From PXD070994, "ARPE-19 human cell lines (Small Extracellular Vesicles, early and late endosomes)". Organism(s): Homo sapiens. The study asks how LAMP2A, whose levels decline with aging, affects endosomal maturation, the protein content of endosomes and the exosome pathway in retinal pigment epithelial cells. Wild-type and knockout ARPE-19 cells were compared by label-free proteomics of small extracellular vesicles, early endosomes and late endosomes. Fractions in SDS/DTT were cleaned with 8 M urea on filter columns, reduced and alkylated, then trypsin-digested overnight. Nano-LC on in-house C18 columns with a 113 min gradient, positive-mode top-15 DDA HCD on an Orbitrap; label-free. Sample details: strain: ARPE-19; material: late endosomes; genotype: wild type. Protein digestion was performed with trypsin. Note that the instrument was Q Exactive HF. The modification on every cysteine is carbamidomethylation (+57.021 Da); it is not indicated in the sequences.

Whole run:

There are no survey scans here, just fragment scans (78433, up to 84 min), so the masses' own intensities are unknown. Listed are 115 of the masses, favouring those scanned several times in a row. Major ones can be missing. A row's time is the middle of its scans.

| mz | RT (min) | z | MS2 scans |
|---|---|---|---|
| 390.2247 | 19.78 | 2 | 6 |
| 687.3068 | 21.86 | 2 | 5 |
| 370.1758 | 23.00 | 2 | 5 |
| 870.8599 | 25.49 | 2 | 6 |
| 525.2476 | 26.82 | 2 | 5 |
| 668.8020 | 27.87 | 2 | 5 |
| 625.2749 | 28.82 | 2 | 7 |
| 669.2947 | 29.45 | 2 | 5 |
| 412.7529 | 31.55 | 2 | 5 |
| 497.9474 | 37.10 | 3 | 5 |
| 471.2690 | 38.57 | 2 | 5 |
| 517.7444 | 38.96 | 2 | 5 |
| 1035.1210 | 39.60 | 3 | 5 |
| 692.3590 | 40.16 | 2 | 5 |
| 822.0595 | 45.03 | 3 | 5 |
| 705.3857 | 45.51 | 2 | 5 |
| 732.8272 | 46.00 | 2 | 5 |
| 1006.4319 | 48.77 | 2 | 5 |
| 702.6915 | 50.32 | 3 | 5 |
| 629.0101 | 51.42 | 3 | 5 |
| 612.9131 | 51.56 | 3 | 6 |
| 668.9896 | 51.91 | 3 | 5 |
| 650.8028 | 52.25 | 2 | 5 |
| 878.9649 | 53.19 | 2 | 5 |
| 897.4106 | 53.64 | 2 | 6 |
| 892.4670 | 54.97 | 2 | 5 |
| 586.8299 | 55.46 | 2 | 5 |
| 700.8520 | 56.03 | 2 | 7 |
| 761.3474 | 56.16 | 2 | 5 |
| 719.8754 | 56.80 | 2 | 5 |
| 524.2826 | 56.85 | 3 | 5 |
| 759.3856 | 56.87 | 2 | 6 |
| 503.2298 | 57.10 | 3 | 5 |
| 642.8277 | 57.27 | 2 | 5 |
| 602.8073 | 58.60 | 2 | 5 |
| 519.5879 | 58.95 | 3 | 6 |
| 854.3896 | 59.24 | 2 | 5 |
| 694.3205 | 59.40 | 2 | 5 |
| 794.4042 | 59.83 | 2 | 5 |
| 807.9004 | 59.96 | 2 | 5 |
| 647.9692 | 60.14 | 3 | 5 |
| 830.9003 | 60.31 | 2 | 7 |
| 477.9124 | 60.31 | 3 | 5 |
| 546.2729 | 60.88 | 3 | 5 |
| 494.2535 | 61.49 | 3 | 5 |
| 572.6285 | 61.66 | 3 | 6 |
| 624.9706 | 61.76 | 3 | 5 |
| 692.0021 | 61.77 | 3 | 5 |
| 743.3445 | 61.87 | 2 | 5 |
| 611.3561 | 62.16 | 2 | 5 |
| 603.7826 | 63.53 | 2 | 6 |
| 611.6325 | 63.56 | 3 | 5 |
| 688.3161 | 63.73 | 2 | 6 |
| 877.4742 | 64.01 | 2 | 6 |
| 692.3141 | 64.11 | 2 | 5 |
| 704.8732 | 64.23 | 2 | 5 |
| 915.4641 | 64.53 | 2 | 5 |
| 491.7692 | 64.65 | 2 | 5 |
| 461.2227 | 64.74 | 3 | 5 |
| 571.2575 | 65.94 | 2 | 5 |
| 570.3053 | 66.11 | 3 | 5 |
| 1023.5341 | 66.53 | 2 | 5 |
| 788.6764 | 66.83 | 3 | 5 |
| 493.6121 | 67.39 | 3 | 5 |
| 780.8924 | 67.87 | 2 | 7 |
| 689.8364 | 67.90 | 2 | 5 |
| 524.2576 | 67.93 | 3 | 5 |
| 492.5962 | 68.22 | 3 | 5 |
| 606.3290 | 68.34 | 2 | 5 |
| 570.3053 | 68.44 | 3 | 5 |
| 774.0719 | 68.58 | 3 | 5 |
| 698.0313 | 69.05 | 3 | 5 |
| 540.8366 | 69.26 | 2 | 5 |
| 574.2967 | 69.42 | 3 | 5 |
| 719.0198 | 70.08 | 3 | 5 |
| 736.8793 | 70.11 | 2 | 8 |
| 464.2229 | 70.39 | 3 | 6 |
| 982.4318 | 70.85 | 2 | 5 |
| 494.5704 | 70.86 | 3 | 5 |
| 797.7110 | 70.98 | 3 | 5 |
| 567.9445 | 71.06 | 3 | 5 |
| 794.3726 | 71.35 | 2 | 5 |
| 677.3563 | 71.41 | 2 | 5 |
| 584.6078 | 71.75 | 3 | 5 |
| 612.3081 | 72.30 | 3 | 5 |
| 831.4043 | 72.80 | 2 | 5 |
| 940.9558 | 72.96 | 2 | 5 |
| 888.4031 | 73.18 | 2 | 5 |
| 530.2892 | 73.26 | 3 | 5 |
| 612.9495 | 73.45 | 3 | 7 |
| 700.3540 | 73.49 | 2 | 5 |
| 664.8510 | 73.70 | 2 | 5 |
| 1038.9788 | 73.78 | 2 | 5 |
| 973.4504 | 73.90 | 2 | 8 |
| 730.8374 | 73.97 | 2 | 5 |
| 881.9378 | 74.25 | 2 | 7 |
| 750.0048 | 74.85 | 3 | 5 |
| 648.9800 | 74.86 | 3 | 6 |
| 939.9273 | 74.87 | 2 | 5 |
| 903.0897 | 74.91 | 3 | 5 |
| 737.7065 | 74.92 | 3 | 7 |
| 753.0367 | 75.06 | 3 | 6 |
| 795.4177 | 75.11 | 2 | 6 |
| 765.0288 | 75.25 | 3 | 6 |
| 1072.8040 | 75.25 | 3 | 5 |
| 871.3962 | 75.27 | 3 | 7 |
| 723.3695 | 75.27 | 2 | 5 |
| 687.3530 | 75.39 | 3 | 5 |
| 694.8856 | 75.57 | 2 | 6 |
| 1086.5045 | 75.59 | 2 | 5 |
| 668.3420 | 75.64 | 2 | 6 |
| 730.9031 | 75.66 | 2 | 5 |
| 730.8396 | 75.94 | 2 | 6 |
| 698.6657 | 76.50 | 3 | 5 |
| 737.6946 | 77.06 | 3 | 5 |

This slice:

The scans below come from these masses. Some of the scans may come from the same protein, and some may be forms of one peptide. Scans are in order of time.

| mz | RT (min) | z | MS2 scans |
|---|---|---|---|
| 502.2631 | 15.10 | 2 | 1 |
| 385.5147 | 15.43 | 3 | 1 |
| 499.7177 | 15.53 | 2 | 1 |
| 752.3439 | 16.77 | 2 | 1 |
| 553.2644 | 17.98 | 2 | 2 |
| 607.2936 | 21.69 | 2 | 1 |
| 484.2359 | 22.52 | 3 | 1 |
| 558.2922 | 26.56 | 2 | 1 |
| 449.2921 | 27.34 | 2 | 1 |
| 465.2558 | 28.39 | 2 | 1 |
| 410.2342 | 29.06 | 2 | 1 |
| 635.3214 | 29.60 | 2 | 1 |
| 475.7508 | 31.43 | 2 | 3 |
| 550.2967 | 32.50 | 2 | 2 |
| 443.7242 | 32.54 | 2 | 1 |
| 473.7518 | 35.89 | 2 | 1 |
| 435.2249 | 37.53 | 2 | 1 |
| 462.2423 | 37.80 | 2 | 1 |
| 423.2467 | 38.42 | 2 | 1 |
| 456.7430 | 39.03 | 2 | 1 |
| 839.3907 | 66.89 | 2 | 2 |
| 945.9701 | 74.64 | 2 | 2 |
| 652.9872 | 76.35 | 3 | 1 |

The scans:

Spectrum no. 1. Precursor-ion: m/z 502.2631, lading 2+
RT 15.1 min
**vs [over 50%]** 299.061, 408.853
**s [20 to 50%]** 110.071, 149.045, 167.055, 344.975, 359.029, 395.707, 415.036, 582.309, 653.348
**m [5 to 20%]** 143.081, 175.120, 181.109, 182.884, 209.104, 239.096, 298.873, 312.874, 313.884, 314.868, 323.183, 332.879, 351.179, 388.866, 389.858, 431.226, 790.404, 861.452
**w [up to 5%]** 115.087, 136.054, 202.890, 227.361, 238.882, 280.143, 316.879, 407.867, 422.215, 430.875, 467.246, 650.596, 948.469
Peak assignments: [(175.120, "y1"), (582.309, "y5"), (653.348, "y6"), (790.404, "y7"), (395.707, "y7^2"), (861.452, "y8"), (431.226, "y8^2"), (143.081, "b2"), (351.179, "b4"), (422.215, "b5"), (115.087, "a2"), (323.183, "a4"), (280.143, "AAH internal"), (110.071, "imm. H")]
Shortlist:
- AAAHAAQAHR | confident
From: Phosphatidylinositol 4-kinase type 2-alpha (PI4K2A, Q9BTU6)

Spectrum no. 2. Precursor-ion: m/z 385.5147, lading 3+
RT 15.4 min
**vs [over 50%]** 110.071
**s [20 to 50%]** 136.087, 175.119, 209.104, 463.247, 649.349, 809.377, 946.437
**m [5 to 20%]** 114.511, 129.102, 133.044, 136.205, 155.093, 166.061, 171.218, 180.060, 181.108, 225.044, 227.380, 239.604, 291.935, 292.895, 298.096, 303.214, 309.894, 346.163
Peak assignments: [(175.119, "y1"), (303.214, "y2"), (463.247, "y3"), (649.349, "y5"), (809.377, "y6"), (946.437, "y7"), (209.104, "b2"), (346.163, "b3"), (181.108, "a2"), (298.096, "HC internal"), (110.071, "imm. H"), (133.044, "imm. C(cam)")]
Shortlist:
- AHHCSVCKR | confident
From: Palmitoyltransferase ZDHHC3 (ZDHHC3, Q9NYG2)

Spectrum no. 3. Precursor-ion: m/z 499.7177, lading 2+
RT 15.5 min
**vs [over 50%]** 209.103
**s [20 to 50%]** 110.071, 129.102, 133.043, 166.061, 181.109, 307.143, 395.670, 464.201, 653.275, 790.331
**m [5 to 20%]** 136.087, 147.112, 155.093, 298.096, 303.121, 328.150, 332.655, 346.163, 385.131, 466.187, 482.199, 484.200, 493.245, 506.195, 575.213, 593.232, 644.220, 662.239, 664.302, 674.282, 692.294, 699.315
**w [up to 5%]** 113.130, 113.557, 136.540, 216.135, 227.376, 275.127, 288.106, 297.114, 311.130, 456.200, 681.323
Relative to scan 2, this peptide measures about 156.10 Da lighter. The peaks in common include that scan's b2 and b3. Moved by the same mass: scan 2's y2 to 147.112 (y1 here), y3 to 307.143 (y2 here), y5 to 493.245 (y4 here), y6 to 653.275 (y5 here), y7 to 790.331 (y6 here).
Peak assignments: [(147.112, "y1"), (307.143, "y2"), (493.245, "y4"), (653.275, "y5"), (790.331, "y6"), (395.670, "y6^2"), (464.201, "y7^2"), (209.103, "b2"), (346.163, "b3"), (506.195, "b4"), (297.114, "b5^2"), (692.294, "b6"), (129.102, "y1-18"), (328.150, "b3-18"), (575.213, "b5-18"), (674.282, "b6-18"), (181.109, "a2"), (664.302, "a6"), (275.127, "HH internal"), (298.096, "HC internal"), (385.131, "HCS internal"), (484.200, "HCSV internal"), (110.071, "imm. H"), (133.043, "imm. C(cam)")]
Shortlist:
- AHHCSVCK | confident
From: Palmitoyltransferase ZDHHC3 (ZDHHC3, Q9NYG2)

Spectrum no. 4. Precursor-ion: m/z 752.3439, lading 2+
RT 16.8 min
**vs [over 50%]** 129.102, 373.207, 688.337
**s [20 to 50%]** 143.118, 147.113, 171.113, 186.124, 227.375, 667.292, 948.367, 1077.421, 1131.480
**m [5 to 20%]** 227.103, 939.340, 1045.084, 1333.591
Peak assignments: [(147.113, "y1"), (373.207, "y3"), (948.367, "y8"), (1077.421, "y9"), (1333.591, "y12"), (667.292, "y12^2"), (171.113, "b2"), (1131.480, "b11"), (129.102, "y1-18"), (143.118, "a2"), (186.124, "GK internal"), (227.103, "PE internal")]
Shortlist:
- AVAGKEEEDSDPEK | fairly confident
From: Phospholipid-transporting ATPase ABCA3 (ABCA3, Q99758)

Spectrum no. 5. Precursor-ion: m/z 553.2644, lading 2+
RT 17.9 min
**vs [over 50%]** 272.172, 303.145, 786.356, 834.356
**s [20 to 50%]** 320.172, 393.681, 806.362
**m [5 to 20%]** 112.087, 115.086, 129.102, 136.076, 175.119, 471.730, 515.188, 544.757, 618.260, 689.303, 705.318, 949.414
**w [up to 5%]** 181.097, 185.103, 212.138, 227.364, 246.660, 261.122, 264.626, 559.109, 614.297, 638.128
Peak assignments: [(175.119, "y1"), (272.172, "y2"), (618.260, "y5"), (689.303, "y6"), (786.356, "y7"), (393.681, "y7^2"), (471.730, "y8^2"), (320.172, "b2"), (705.318, "b6"), (834.356, "b7"), (303.145, "b2-17"), (806.362, "a7"), (515.188, "PAGCE internal"), (112.087, "imm. R-17"), (136.076, "imm. Y")]
Shortlist:
- YRPAGCEPR | confident
From: Beta-1,4-galactosyltransferase 3 (B4GALT3, O60512)

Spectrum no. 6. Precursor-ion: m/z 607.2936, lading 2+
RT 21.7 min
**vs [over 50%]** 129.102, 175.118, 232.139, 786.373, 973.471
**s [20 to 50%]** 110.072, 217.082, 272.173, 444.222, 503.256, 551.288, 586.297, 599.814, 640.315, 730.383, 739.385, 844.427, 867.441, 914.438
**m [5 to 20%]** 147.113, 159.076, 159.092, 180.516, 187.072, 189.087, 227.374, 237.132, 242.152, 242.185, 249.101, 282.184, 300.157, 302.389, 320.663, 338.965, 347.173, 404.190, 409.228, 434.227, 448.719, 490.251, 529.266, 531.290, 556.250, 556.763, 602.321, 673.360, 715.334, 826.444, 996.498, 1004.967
Peak assignments: [(175.118, "y1"), (272.173, "y2"), (529.266, "y4"), (586.297, "y5"), (715.334, "y6"), (786.373, "y7"), (914.438, "y8"), (187.072, "b2"), (300.157, "b3"), (448.719, "y8-18^2"), (159.076, "a2")]
Shortlist:
- DALQAEGQEPR | confident
From: Phospholipid-transporting ATPase ABCA3 (ABCA3, Q99758)

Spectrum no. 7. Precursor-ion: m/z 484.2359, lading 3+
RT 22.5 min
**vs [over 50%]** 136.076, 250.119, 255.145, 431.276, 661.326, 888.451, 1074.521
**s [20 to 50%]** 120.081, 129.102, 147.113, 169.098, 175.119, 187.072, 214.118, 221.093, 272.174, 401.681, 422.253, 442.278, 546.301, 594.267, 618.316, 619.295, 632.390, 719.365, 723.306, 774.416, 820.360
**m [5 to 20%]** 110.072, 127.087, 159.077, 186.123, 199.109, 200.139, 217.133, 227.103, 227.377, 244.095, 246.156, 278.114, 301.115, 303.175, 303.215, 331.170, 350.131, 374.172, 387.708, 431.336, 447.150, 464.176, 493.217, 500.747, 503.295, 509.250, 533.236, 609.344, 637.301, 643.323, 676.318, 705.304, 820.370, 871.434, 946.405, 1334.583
Peak assignments: [(147.113, "y1"), (303.215, "y2"), (431.276, "y3"), (546.301, "y4"), (661.326, "y5"), (331.170, "y5^2"), (774.416, "y6"), (387.708, "y6^2"), (888.451, "y7"), (509.250, "y8^2"), (1074.521, "y9"), (619.295, "y10^2"), (676.318, "y11^2"), (214.118, "b2"), (129.102, "y1-18"), (643.323, "y5-18"), (871.434, "y7-17"), (500.747, "y8-17^2"), (1334.583, "y11-17"), (186.123, "a2"), (159.077, "GE-28 internal"), (187.072, "GE internal"), (221.093, "YG internal"), (244.095, "EN internal"), (250.119, "NY-28 internal"), (278.114, "NY internal"), (301.115, "GEN internal"), (464.176, "NYGE internal"), (136.076, "imm. Y")]
Shortlist:
- VNYGENIDDQRK | confident
From: Beta-galactosidase-1-like protein 2 (GLB1L2, Q8IW92)

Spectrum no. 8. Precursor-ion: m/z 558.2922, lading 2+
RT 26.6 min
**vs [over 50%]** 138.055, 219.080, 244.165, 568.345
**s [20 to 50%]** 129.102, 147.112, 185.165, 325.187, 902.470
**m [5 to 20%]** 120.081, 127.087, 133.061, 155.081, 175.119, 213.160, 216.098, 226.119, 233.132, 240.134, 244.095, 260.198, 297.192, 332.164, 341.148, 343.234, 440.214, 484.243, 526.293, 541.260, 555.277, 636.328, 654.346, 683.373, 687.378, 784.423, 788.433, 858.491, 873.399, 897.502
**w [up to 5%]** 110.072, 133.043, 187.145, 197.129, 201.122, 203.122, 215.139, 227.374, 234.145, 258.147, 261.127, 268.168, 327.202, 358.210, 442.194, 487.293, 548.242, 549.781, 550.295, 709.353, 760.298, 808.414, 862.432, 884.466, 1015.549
Peak assignments: [(147.112, "y1"), (244.165, "y2"), (343.234, "y3"), (568.345, "y6"), (683.373, "y7"), (784.423, "y8"), (897.502, "y9"), (219.080, "b2"), (332.164, "b3"), (548.242, "b5"), (129.102, "y1-18"), (155.081, "b2-64"), (268.168, "b3-64"), (484.243, "b5-64"), (709.353, "b8-64"), (526.293, "precursor-64^2"), (549.781, "precursor-17^2"), (226.119, "PGA internal"), (325.187, "PGAV internal"), (341.148, "DPGA internal")]
Shortlist:
- AM(ox)LTDPGAVPK | confident
From: Palmitoyltransferase ZDHHC3 (ZDHHC3, Q9NYG2)
Apparently also in the isolation window: VLNTEANVVR/2 at m/z 557.81, with y1 175.119, b2 213.160, b3 327.202, y6 687.378, y8 902.470, y9 1015.549

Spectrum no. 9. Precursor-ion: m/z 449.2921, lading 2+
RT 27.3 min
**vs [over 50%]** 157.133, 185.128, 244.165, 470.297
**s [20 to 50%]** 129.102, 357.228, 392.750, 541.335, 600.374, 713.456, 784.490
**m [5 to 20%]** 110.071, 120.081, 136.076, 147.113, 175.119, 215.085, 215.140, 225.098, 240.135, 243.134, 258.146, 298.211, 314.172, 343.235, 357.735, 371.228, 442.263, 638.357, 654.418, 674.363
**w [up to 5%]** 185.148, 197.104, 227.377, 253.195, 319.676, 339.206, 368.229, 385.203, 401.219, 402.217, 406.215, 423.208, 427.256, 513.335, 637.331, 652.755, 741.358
Peak assignments: [(147.113, "y1"), (244.165, "y2"), (343.235, "y3"), (600.374, "y5"), (713.456, "y6"), (357.228, "y6^2"), (784.490, "y7"), (392.750, "y7^2"), (185.128, "b2"), (298.211, "b3"), (427.256, "b4"), (654.418, "b6"), (129.102, "y1-18"), (157.133, "a2"), (215.140, "LE-28 internal"), (240.135, "EK-18 internal"), (243.134, "LE internal"), (258.146, "EK internal"), (314.172, "ALE internal"), (371.228, "LEK internal"), (442.263, "ALEK internal"), (470.297, "LEKV internal")]
Shortlist:
- LALEKVPK | confident
From: Phosphatidylinositol 4-kinase type 2-alpha (PI4K2A, Q9BTU6)

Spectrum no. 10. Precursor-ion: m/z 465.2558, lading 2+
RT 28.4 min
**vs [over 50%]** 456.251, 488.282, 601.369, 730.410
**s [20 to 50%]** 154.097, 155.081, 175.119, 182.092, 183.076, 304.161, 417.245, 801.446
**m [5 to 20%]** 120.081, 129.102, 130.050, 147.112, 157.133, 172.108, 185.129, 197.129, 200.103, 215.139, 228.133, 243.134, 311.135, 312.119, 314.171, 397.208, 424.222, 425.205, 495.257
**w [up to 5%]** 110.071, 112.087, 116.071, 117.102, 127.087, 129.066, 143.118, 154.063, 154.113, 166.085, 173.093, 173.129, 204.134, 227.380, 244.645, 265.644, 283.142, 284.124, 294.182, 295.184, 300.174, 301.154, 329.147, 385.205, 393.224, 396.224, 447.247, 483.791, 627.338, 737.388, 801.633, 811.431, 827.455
Peak assignments: [(175.119, "y1"), (304.161, "y2"), (417.245, "y3"), (488.282, "y4"), (244.645, "y4^2"), (601.369, "y5"), (730.410, "y6"), (801.446, "y7"), (200.103, "b2"), (329.147, "b3"), (182.092, "b2-18"), (183.076, "b2-17"), (311.135, "b3-18"), (312.119, "b3-17"), (424.222, "b4-18"), (425.205, "b4-17"), (495.257, "b5-18"), (737.388, "b7-18"), (172.108, "a2"), (301.154, "a3"), (456.251, "precursor-18^2"), (157.133, "LA-28 internal"), (185.129, "LA internal"), (215.139, "EL-28 internal"), (243.134, "EL internal"), (314.171, "AEL internal"), (385.205, "AELA internal"), (112.087, "imm. R-17")]
Shortlist:
- QAELAIER | confident
From: Phosphatidylinositol 4-kinase type 2-alpha (PI4K2A, Q9BTU6)

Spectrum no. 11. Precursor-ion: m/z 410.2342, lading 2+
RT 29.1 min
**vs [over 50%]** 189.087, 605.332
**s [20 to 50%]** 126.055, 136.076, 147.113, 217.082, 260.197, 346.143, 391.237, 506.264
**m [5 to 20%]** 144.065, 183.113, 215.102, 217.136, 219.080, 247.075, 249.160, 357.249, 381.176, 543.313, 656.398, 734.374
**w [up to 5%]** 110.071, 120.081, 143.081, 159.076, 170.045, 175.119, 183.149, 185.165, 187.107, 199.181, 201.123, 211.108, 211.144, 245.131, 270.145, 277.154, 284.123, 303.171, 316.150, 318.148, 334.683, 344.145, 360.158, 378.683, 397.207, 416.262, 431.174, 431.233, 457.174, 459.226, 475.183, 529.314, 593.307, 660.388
Peak assignments: [(147.113, "y1"), (260.197, "y2"), (357.249, "y3"), (543.313, "y5"), (656.398, "y6"), (277.154, "b2"), (249.160, "a2"), (284.123, "GEP internal"), (397.207, "LGEP internal"), (136.076, "imm. Y")]
Shortlist:
- YLGEPIK | confident
From: Beta-galactosidase-1-like protein 2 (GLB1L2, Q8IW92)
Apparently also in the isolation window: SEVDMLK/2 at m/z 411.21, with b2 217.082, b3 316.150, y3 391.237, b4 431.174, y4 506.264, y5 605.332, y6 734.374

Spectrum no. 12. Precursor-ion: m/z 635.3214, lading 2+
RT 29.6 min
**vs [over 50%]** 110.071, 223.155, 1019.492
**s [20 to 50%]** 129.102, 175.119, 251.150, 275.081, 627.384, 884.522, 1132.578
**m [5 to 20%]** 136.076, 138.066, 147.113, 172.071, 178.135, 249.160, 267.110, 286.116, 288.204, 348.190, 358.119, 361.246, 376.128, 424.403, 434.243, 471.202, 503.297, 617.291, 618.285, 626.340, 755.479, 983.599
Peak assignments: [(175.119, "y1"), (288.204, "y2"), (503.297, "y4"), (1019.492, "y9"), (1132.578, "y10"), (251.150, "b2"), (223.155, "a2"), (110.071, "imm. H")]
Shortlist:
- HIGACVENTLR | confident
From: Phospholipid-transporting ATPase ABCA3 (ABCA3, Q99758)

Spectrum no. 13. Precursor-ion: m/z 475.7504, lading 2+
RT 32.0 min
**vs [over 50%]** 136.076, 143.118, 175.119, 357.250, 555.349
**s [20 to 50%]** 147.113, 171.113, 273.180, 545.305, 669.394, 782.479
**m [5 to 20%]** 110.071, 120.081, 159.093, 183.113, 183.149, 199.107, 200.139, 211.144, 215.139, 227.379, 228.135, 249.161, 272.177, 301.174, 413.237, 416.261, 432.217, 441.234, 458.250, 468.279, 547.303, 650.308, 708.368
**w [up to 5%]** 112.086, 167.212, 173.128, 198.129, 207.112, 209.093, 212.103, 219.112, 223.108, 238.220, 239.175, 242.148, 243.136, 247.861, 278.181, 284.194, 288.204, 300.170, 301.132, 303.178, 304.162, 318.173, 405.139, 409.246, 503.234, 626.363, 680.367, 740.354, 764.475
Peak assignments: [(175.119, "y1"), (304.162, "y2"), (432.217, "y3"), (545.305, "y4"), (708.368, "y5"), (243.136, "b2"), (215.139, "a2"), (112.086, "imm. R-17"), (136.076, "imm. Y")]
Shortlist:
- ELYLQER | fairly confident
From: Isoform 2 of 1-phosphatidylinositol 4,5-bisphosphate phosphodiesterase delta-1 (PLCD1, P51178-2)

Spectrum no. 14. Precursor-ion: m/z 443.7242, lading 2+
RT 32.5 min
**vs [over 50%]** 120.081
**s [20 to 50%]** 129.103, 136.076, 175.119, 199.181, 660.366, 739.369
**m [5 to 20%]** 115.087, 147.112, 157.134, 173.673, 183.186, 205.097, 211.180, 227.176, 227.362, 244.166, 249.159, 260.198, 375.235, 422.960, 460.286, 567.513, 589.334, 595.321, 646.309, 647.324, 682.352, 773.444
Peak assignments: [(175.119, "y1"), (375.235, "y3"), (595.321, "y5"), (682.352, "y6"), (739.369, "y7"), (205.097, "b2"), (120.081, "imm. F"), (136.076, "imm. Y")]
Shortlist:
- FGSGYSLR | confident
From: Phospholipid-transporting ATPase ABCA3 (ABCA3, Q99758)

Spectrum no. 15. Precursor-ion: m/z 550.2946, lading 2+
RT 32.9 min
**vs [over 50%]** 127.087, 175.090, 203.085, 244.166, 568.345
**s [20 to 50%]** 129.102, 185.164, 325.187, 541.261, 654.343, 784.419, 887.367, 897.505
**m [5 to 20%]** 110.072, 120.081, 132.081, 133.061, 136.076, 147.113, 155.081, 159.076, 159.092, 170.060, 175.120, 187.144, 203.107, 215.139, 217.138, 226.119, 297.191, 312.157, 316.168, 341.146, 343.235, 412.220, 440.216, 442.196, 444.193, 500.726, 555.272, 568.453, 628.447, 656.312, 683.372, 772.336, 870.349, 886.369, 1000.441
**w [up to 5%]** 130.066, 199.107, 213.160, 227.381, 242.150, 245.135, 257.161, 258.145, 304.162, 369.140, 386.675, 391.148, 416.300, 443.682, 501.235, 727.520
Relative to scan 8, this peptide measures about 16.00 Da lighter. Recurring here: scan 8's y1, y2, y3, y6, y7, y8 and y9. Shifted by that mass: that scan's b2 to 203.085, b3 to 316.168.
Peak assignments: [(147.113, "y1"), (244.166, "y2"), (343.235, "y3"), (568.345, "y6"), (683.372, "y7"), (784.419, "y8"), (897.505, "y9"), (203.085, "b2"), (316.168, "b3"), (129.102, "y1-18"), (175.090, "a2"), (127.087, "PG-28 internal"), (155.081, "PG internal"), (187.144, "LT-28 internal"), (215.139, "LT internal"), (226.119, "PGA internal"), (325.187, "PGAV internal"), (341.146, "DPGA internal")]
Shortlist:
- AMLTDPGAVPK | confident
From: Palmitoyltransferase ZDHHC3 (ZDHHC3, Q9NYG2)

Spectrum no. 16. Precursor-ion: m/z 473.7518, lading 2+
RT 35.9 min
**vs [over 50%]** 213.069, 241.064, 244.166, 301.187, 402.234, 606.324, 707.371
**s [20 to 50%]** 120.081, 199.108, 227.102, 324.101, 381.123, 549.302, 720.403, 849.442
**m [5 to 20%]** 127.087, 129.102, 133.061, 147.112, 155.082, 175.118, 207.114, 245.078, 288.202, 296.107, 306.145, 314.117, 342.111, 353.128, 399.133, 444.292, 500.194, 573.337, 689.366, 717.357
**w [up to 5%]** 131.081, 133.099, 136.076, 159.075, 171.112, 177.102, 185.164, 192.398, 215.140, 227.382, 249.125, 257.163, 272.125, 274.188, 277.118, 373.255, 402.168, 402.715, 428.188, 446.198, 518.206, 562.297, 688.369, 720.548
Peak assignments: [(175.118, "y1"), (274.188, "y2"), (373.255, "y3"), (444.292, "y4"), (573.337, "y5"), (720.403, "y6"), (849.442, "y7"), (227.102, "b2"), (257.163, "y2-17"), (199.108, "a2"), (120.081, "imm. F")]
Shortlist:
- PEFEAVVR | confident
From: Phosphatidylinositol 4-kinase type 2-alpha (PI4K2A, Q9BTU6)

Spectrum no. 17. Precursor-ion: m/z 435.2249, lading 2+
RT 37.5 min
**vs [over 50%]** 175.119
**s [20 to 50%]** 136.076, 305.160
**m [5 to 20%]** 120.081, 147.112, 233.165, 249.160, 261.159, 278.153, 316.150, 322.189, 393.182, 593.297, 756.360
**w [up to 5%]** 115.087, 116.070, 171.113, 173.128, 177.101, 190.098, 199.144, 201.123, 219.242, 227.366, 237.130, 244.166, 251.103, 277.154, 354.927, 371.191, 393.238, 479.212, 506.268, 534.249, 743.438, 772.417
Peak assignments: [(147.112, "y1"), (278.153, "y2"), (393.182, "y3"), (506.268, "y4"), (593.297, "y5"), (756.360, "y6"), (277.154, "b2"), (249.160, "a2"), (316.150, "SLD internal"), (479.212, "YSLD internal"), (136.076, "imm. Y")]
Shortlist:
- IYSLDMK | confident
From: Beta-galactosidase-1-like protein 2 (GLB1L2, Q8IW92)

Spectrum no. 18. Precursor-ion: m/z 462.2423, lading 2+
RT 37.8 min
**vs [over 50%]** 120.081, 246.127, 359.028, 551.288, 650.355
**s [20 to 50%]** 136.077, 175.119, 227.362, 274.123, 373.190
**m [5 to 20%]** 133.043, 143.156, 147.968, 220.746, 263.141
Peak assignments: [(175.119, "y1"), (551.288, "y5"), (650.355, "y6"), (274.123, "b2"), (373.190, "b3"), (133.043, "a1"), (246.127, "a2"), (120.081, "imm. F")]
Shortlist:
- CLVAASFR | fairly confident
From: Phospholipid-transporting ATPase ABCA3 (ABCA3, Q99758)

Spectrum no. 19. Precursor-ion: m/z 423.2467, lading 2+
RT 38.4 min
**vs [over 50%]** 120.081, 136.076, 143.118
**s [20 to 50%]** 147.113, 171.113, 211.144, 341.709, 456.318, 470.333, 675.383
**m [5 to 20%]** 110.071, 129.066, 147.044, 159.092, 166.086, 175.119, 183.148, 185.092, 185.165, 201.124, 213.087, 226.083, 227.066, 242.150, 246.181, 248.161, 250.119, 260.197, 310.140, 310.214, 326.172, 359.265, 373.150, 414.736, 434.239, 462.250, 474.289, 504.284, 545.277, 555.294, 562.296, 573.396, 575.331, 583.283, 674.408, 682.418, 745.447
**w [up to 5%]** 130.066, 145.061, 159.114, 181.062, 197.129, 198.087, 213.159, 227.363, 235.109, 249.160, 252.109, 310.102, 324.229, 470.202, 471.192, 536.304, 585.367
Peak assignments: [(147.113, "y1"), (248.161, "y2"), (434.239, "y3"), (562.296, "y4"), (675.383, "y5"), (171.113, "b2"), (545.277, "y4-17"), (143.118, "a2"), (414.736, "precursor-17^2"), (159.092, "imm. W")]
Shortlist:
- AVLQWTK | leaning
From: ERO1-like protein alpha (ERO1A, Q96HE7), if the peptide is right

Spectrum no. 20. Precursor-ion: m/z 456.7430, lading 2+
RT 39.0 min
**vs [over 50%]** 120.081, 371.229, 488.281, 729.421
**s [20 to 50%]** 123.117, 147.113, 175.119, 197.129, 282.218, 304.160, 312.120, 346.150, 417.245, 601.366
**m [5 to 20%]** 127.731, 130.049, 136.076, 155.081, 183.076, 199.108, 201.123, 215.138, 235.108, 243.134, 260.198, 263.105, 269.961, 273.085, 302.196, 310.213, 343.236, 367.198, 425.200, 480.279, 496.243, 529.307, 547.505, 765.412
Relative to scan 10, the neutral mass is about 17.03 Da lighter. Shared peaks include scan 10's y1, y2, y3, y4 and y5. Shifted by that mass: that scan's b2 to 183.076, b3 to 312.120.
Peak assignments: [(175.119, "y1"), (304.160, "y2"), (417.245, "y3"), (488.281, "y4"), (601.366, "y5"), (183.076, "b2"), (312.120, "b3"), (425.200, "b4"), (496.243, "b5"), (155.081, "a2")]
Shortlist:
- (pyro)-QAELAIER | confident
From: Phosphatidylinositol 4-kinase type 2-alpha (PI4K2A, Q9BTU6)

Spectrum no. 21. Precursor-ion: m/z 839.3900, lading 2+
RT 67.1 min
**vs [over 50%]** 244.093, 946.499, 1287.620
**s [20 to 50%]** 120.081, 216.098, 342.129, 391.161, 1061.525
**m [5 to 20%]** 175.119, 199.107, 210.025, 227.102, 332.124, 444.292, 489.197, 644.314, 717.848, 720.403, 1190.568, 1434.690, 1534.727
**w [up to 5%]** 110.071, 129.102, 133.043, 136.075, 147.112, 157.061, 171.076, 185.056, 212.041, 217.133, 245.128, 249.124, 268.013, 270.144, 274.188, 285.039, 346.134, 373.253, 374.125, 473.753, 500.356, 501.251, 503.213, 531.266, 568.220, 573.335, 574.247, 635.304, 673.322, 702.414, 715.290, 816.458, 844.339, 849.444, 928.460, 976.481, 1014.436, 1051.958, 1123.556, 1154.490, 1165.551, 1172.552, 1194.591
Relative to scan 16, this peptide measures about 731.28 Da heavier. The peaks in common include scan 16's y1, y2, y3, y4, y5, y6 and y7.
Peak assignments: [(175.119, "y1"), (274.188, "y2"), (373.253, "y3"), (444.292, "y4"), (573.335, "y5"), (720.403, "y6"), (849.444, "y7"), (946.499, "y8"), (473.753, "y8^2"), (1061.525, "y9"), (531.266, "y9^2"), (1190.568, "y10"), (1287.620, "y11"), (644.314, "y11^2"), (1434.690, "y12"), (717.848, "y12^2"), (244.093, "b2"), (391.161, "b3"), (1172.552, "y10-18"), (635.304, "y11-18^2"), (216.098, "a2"), (199.107, "PE-28 internal"), (217.133, "FP-28 internal"), (227.102, "PE internal"), (245.128, "FP internal"), (342.129, "PED internal"), (489.197, "FPED internal"), (503.213, "EFPE internal"), (568.220, "PEDPE internal"), (574.247, "PEFEA internal"), (673.322, "PEFEAV internal"), (715.290, "PEDPEF internal"), (120.081, "imm. F")]
Shortlist:
- NEFPEDPEFEAVVR | confident
From: Phosphatidylinositol 4-kinase type 2-alpha (PI4K2A, Q9BTU6)

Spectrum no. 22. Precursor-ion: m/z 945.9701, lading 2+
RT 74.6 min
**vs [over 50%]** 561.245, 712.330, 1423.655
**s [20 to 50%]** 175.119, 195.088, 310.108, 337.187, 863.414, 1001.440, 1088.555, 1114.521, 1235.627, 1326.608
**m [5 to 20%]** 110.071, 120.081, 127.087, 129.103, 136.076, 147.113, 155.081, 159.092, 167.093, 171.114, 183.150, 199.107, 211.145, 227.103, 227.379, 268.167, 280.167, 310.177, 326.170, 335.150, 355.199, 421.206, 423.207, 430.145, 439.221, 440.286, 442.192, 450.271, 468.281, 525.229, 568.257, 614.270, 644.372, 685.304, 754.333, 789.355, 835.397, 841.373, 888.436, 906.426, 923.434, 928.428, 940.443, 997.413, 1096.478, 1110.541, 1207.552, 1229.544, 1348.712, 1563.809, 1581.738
Peak assignments: [(175.119, "y1"), (644.372, "y5"), (888.436, "y7"), (1088.555, "y9"), (1235.627, "y10"), (1348.712, "y11"), (1563.809, "y13"), (199.107, "b2"), (525.229, "b5-18"), (171.114, "a2"), (120.081, "imm. F")]
Shortlist:
- TPESQLFSIEDIQEVR | fairly confident
From: Isoform 2 of 1-phosphatidylinositol 4,5-bisphosphate phosphodiesterase delta-1 (PLCD1, P51178-2) (or a close relative)

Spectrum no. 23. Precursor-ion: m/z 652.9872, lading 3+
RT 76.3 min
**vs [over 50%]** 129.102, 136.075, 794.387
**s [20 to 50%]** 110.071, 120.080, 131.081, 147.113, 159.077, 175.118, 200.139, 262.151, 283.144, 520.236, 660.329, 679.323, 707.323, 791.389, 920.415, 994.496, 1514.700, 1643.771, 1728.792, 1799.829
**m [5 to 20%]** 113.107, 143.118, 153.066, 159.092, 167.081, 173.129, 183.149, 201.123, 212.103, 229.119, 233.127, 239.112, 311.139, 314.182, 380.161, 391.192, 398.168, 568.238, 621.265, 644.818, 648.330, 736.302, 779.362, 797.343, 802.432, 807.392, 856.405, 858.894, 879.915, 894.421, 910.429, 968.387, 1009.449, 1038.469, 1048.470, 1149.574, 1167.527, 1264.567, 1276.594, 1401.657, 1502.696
Peak assignments: [(175.118, "y1"), (802.432, "y7"), (1643.771, "y14"), (200.139, "b2"), (314.182, "b3"), (110.071, "imm. H"), (136.075, "imm. Y")]
Shortlist:
- AKNPYEEADHNSLAEIR | fairly confident
From: Alpha-1,6-mannosylglycoprotein 6-beta-N-acetylglucosaminyltransferase A (MGAT5, Q09328)

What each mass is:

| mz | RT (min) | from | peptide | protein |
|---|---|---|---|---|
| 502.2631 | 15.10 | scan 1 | AAAHAAQAHR | PI4K2A |
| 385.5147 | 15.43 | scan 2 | AHHCSVCKR | ZDHHC3 |
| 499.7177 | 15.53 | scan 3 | AHHCSVCK | ZDHHC3 |
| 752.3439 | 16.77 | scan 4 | AVAGKEEEDSDPEK | ABCA3 |
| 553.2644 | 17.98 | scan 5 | YRPAGCEPR | B4GALT3 |
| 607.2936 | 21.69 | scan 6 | DALQAEGQEPR | ABCA3 |
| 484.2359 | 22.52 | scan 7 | VNYGENIDDQRK | GLB1L2 |
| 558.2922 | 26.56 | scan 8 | AM(ox)LTDPGAVPK | ZDHHC3 |
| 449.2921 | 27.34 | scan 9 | LALEKVPK | PI4K2A |
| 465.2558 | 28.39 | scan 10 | QAELAIER | PI4K2A |
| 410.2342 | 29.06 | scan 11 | YLGEPIK | GLB1L2 |
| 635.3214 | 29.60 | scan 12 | HIGACVENTLR | ABCA3 |
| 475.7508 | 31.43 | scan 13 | ELYLQER | PLCD1 |
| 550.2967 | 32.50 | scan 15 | AMLTDPGAVPK | ZDHHC3 |
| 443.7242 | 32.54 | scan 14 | FGSGYSLR | ABCA3 |
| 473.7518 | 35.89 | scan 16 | PEFEAVVR | PI4K2A |
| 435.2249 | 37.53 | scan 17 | IYSLDMK | GLB1L2 |
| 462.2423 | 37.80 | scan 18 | CLVAASFR | ABCA3 |
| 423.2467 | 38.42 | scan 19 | AVLQWTK (uncertain) | ERO1A, if the peptide is right |
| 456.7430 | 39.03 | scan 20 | (pyro)-QAELAIER | PI4K2A |
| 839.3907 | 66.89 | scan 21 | NEFPEDPEFEAVVR | PI4K2A |
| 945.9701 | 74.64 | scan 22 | TPESQLFSIEDIQEVR | PLCD1 (or a close relative) |
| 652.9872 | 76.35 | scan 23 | AKNPYEEADHNSLAEIR | MGAT5 |

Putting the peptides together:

- Scans 1, 9, 10, 16, 20 and 21: 5 peptides of Phosphatidylinositol 4-kinase type 2-alpha (PI4K2A, Q9BTU6). These scans cover residues 90-99, 102-123 and 236-243 of its 479 residues.
- Scans 2, 3, 8 and 15: 3 peptides of Palmitoyltransferase ZDHHC3 (ZDHHC3, Q9NYG2). These scans cover residues 97-107 and 140-148 of its 299 residues.
- Scans 4, 6, 12, 14 and 18: 5 peptides of Phospholipid-transporting ATPase ABCA3 (ABCA3, Q99758). These scans cover residues 499-512, 988-998, 1023-1030, 1490-1500 and 1605-1612 of its 1704 residues.
- Scans 7, 11 and 17: 3 peptides of Beta-galactosidase-1-like protein 2 (GLB1L2, Q8IW92). These scans cover residues 402-408, 491-502 and 520-526 of its 636 residues.
- Scans 13 and 22: 2 peptides of Isoform 2 of 1-phosphatidylinositol 4,5-bisphosphate phosphodiesterase delta-1 (PLCD1, P51178-2). These scans cover residues 14-20 and 82-97 of its 777 residues. 1 of the peptides could also come from a close relative.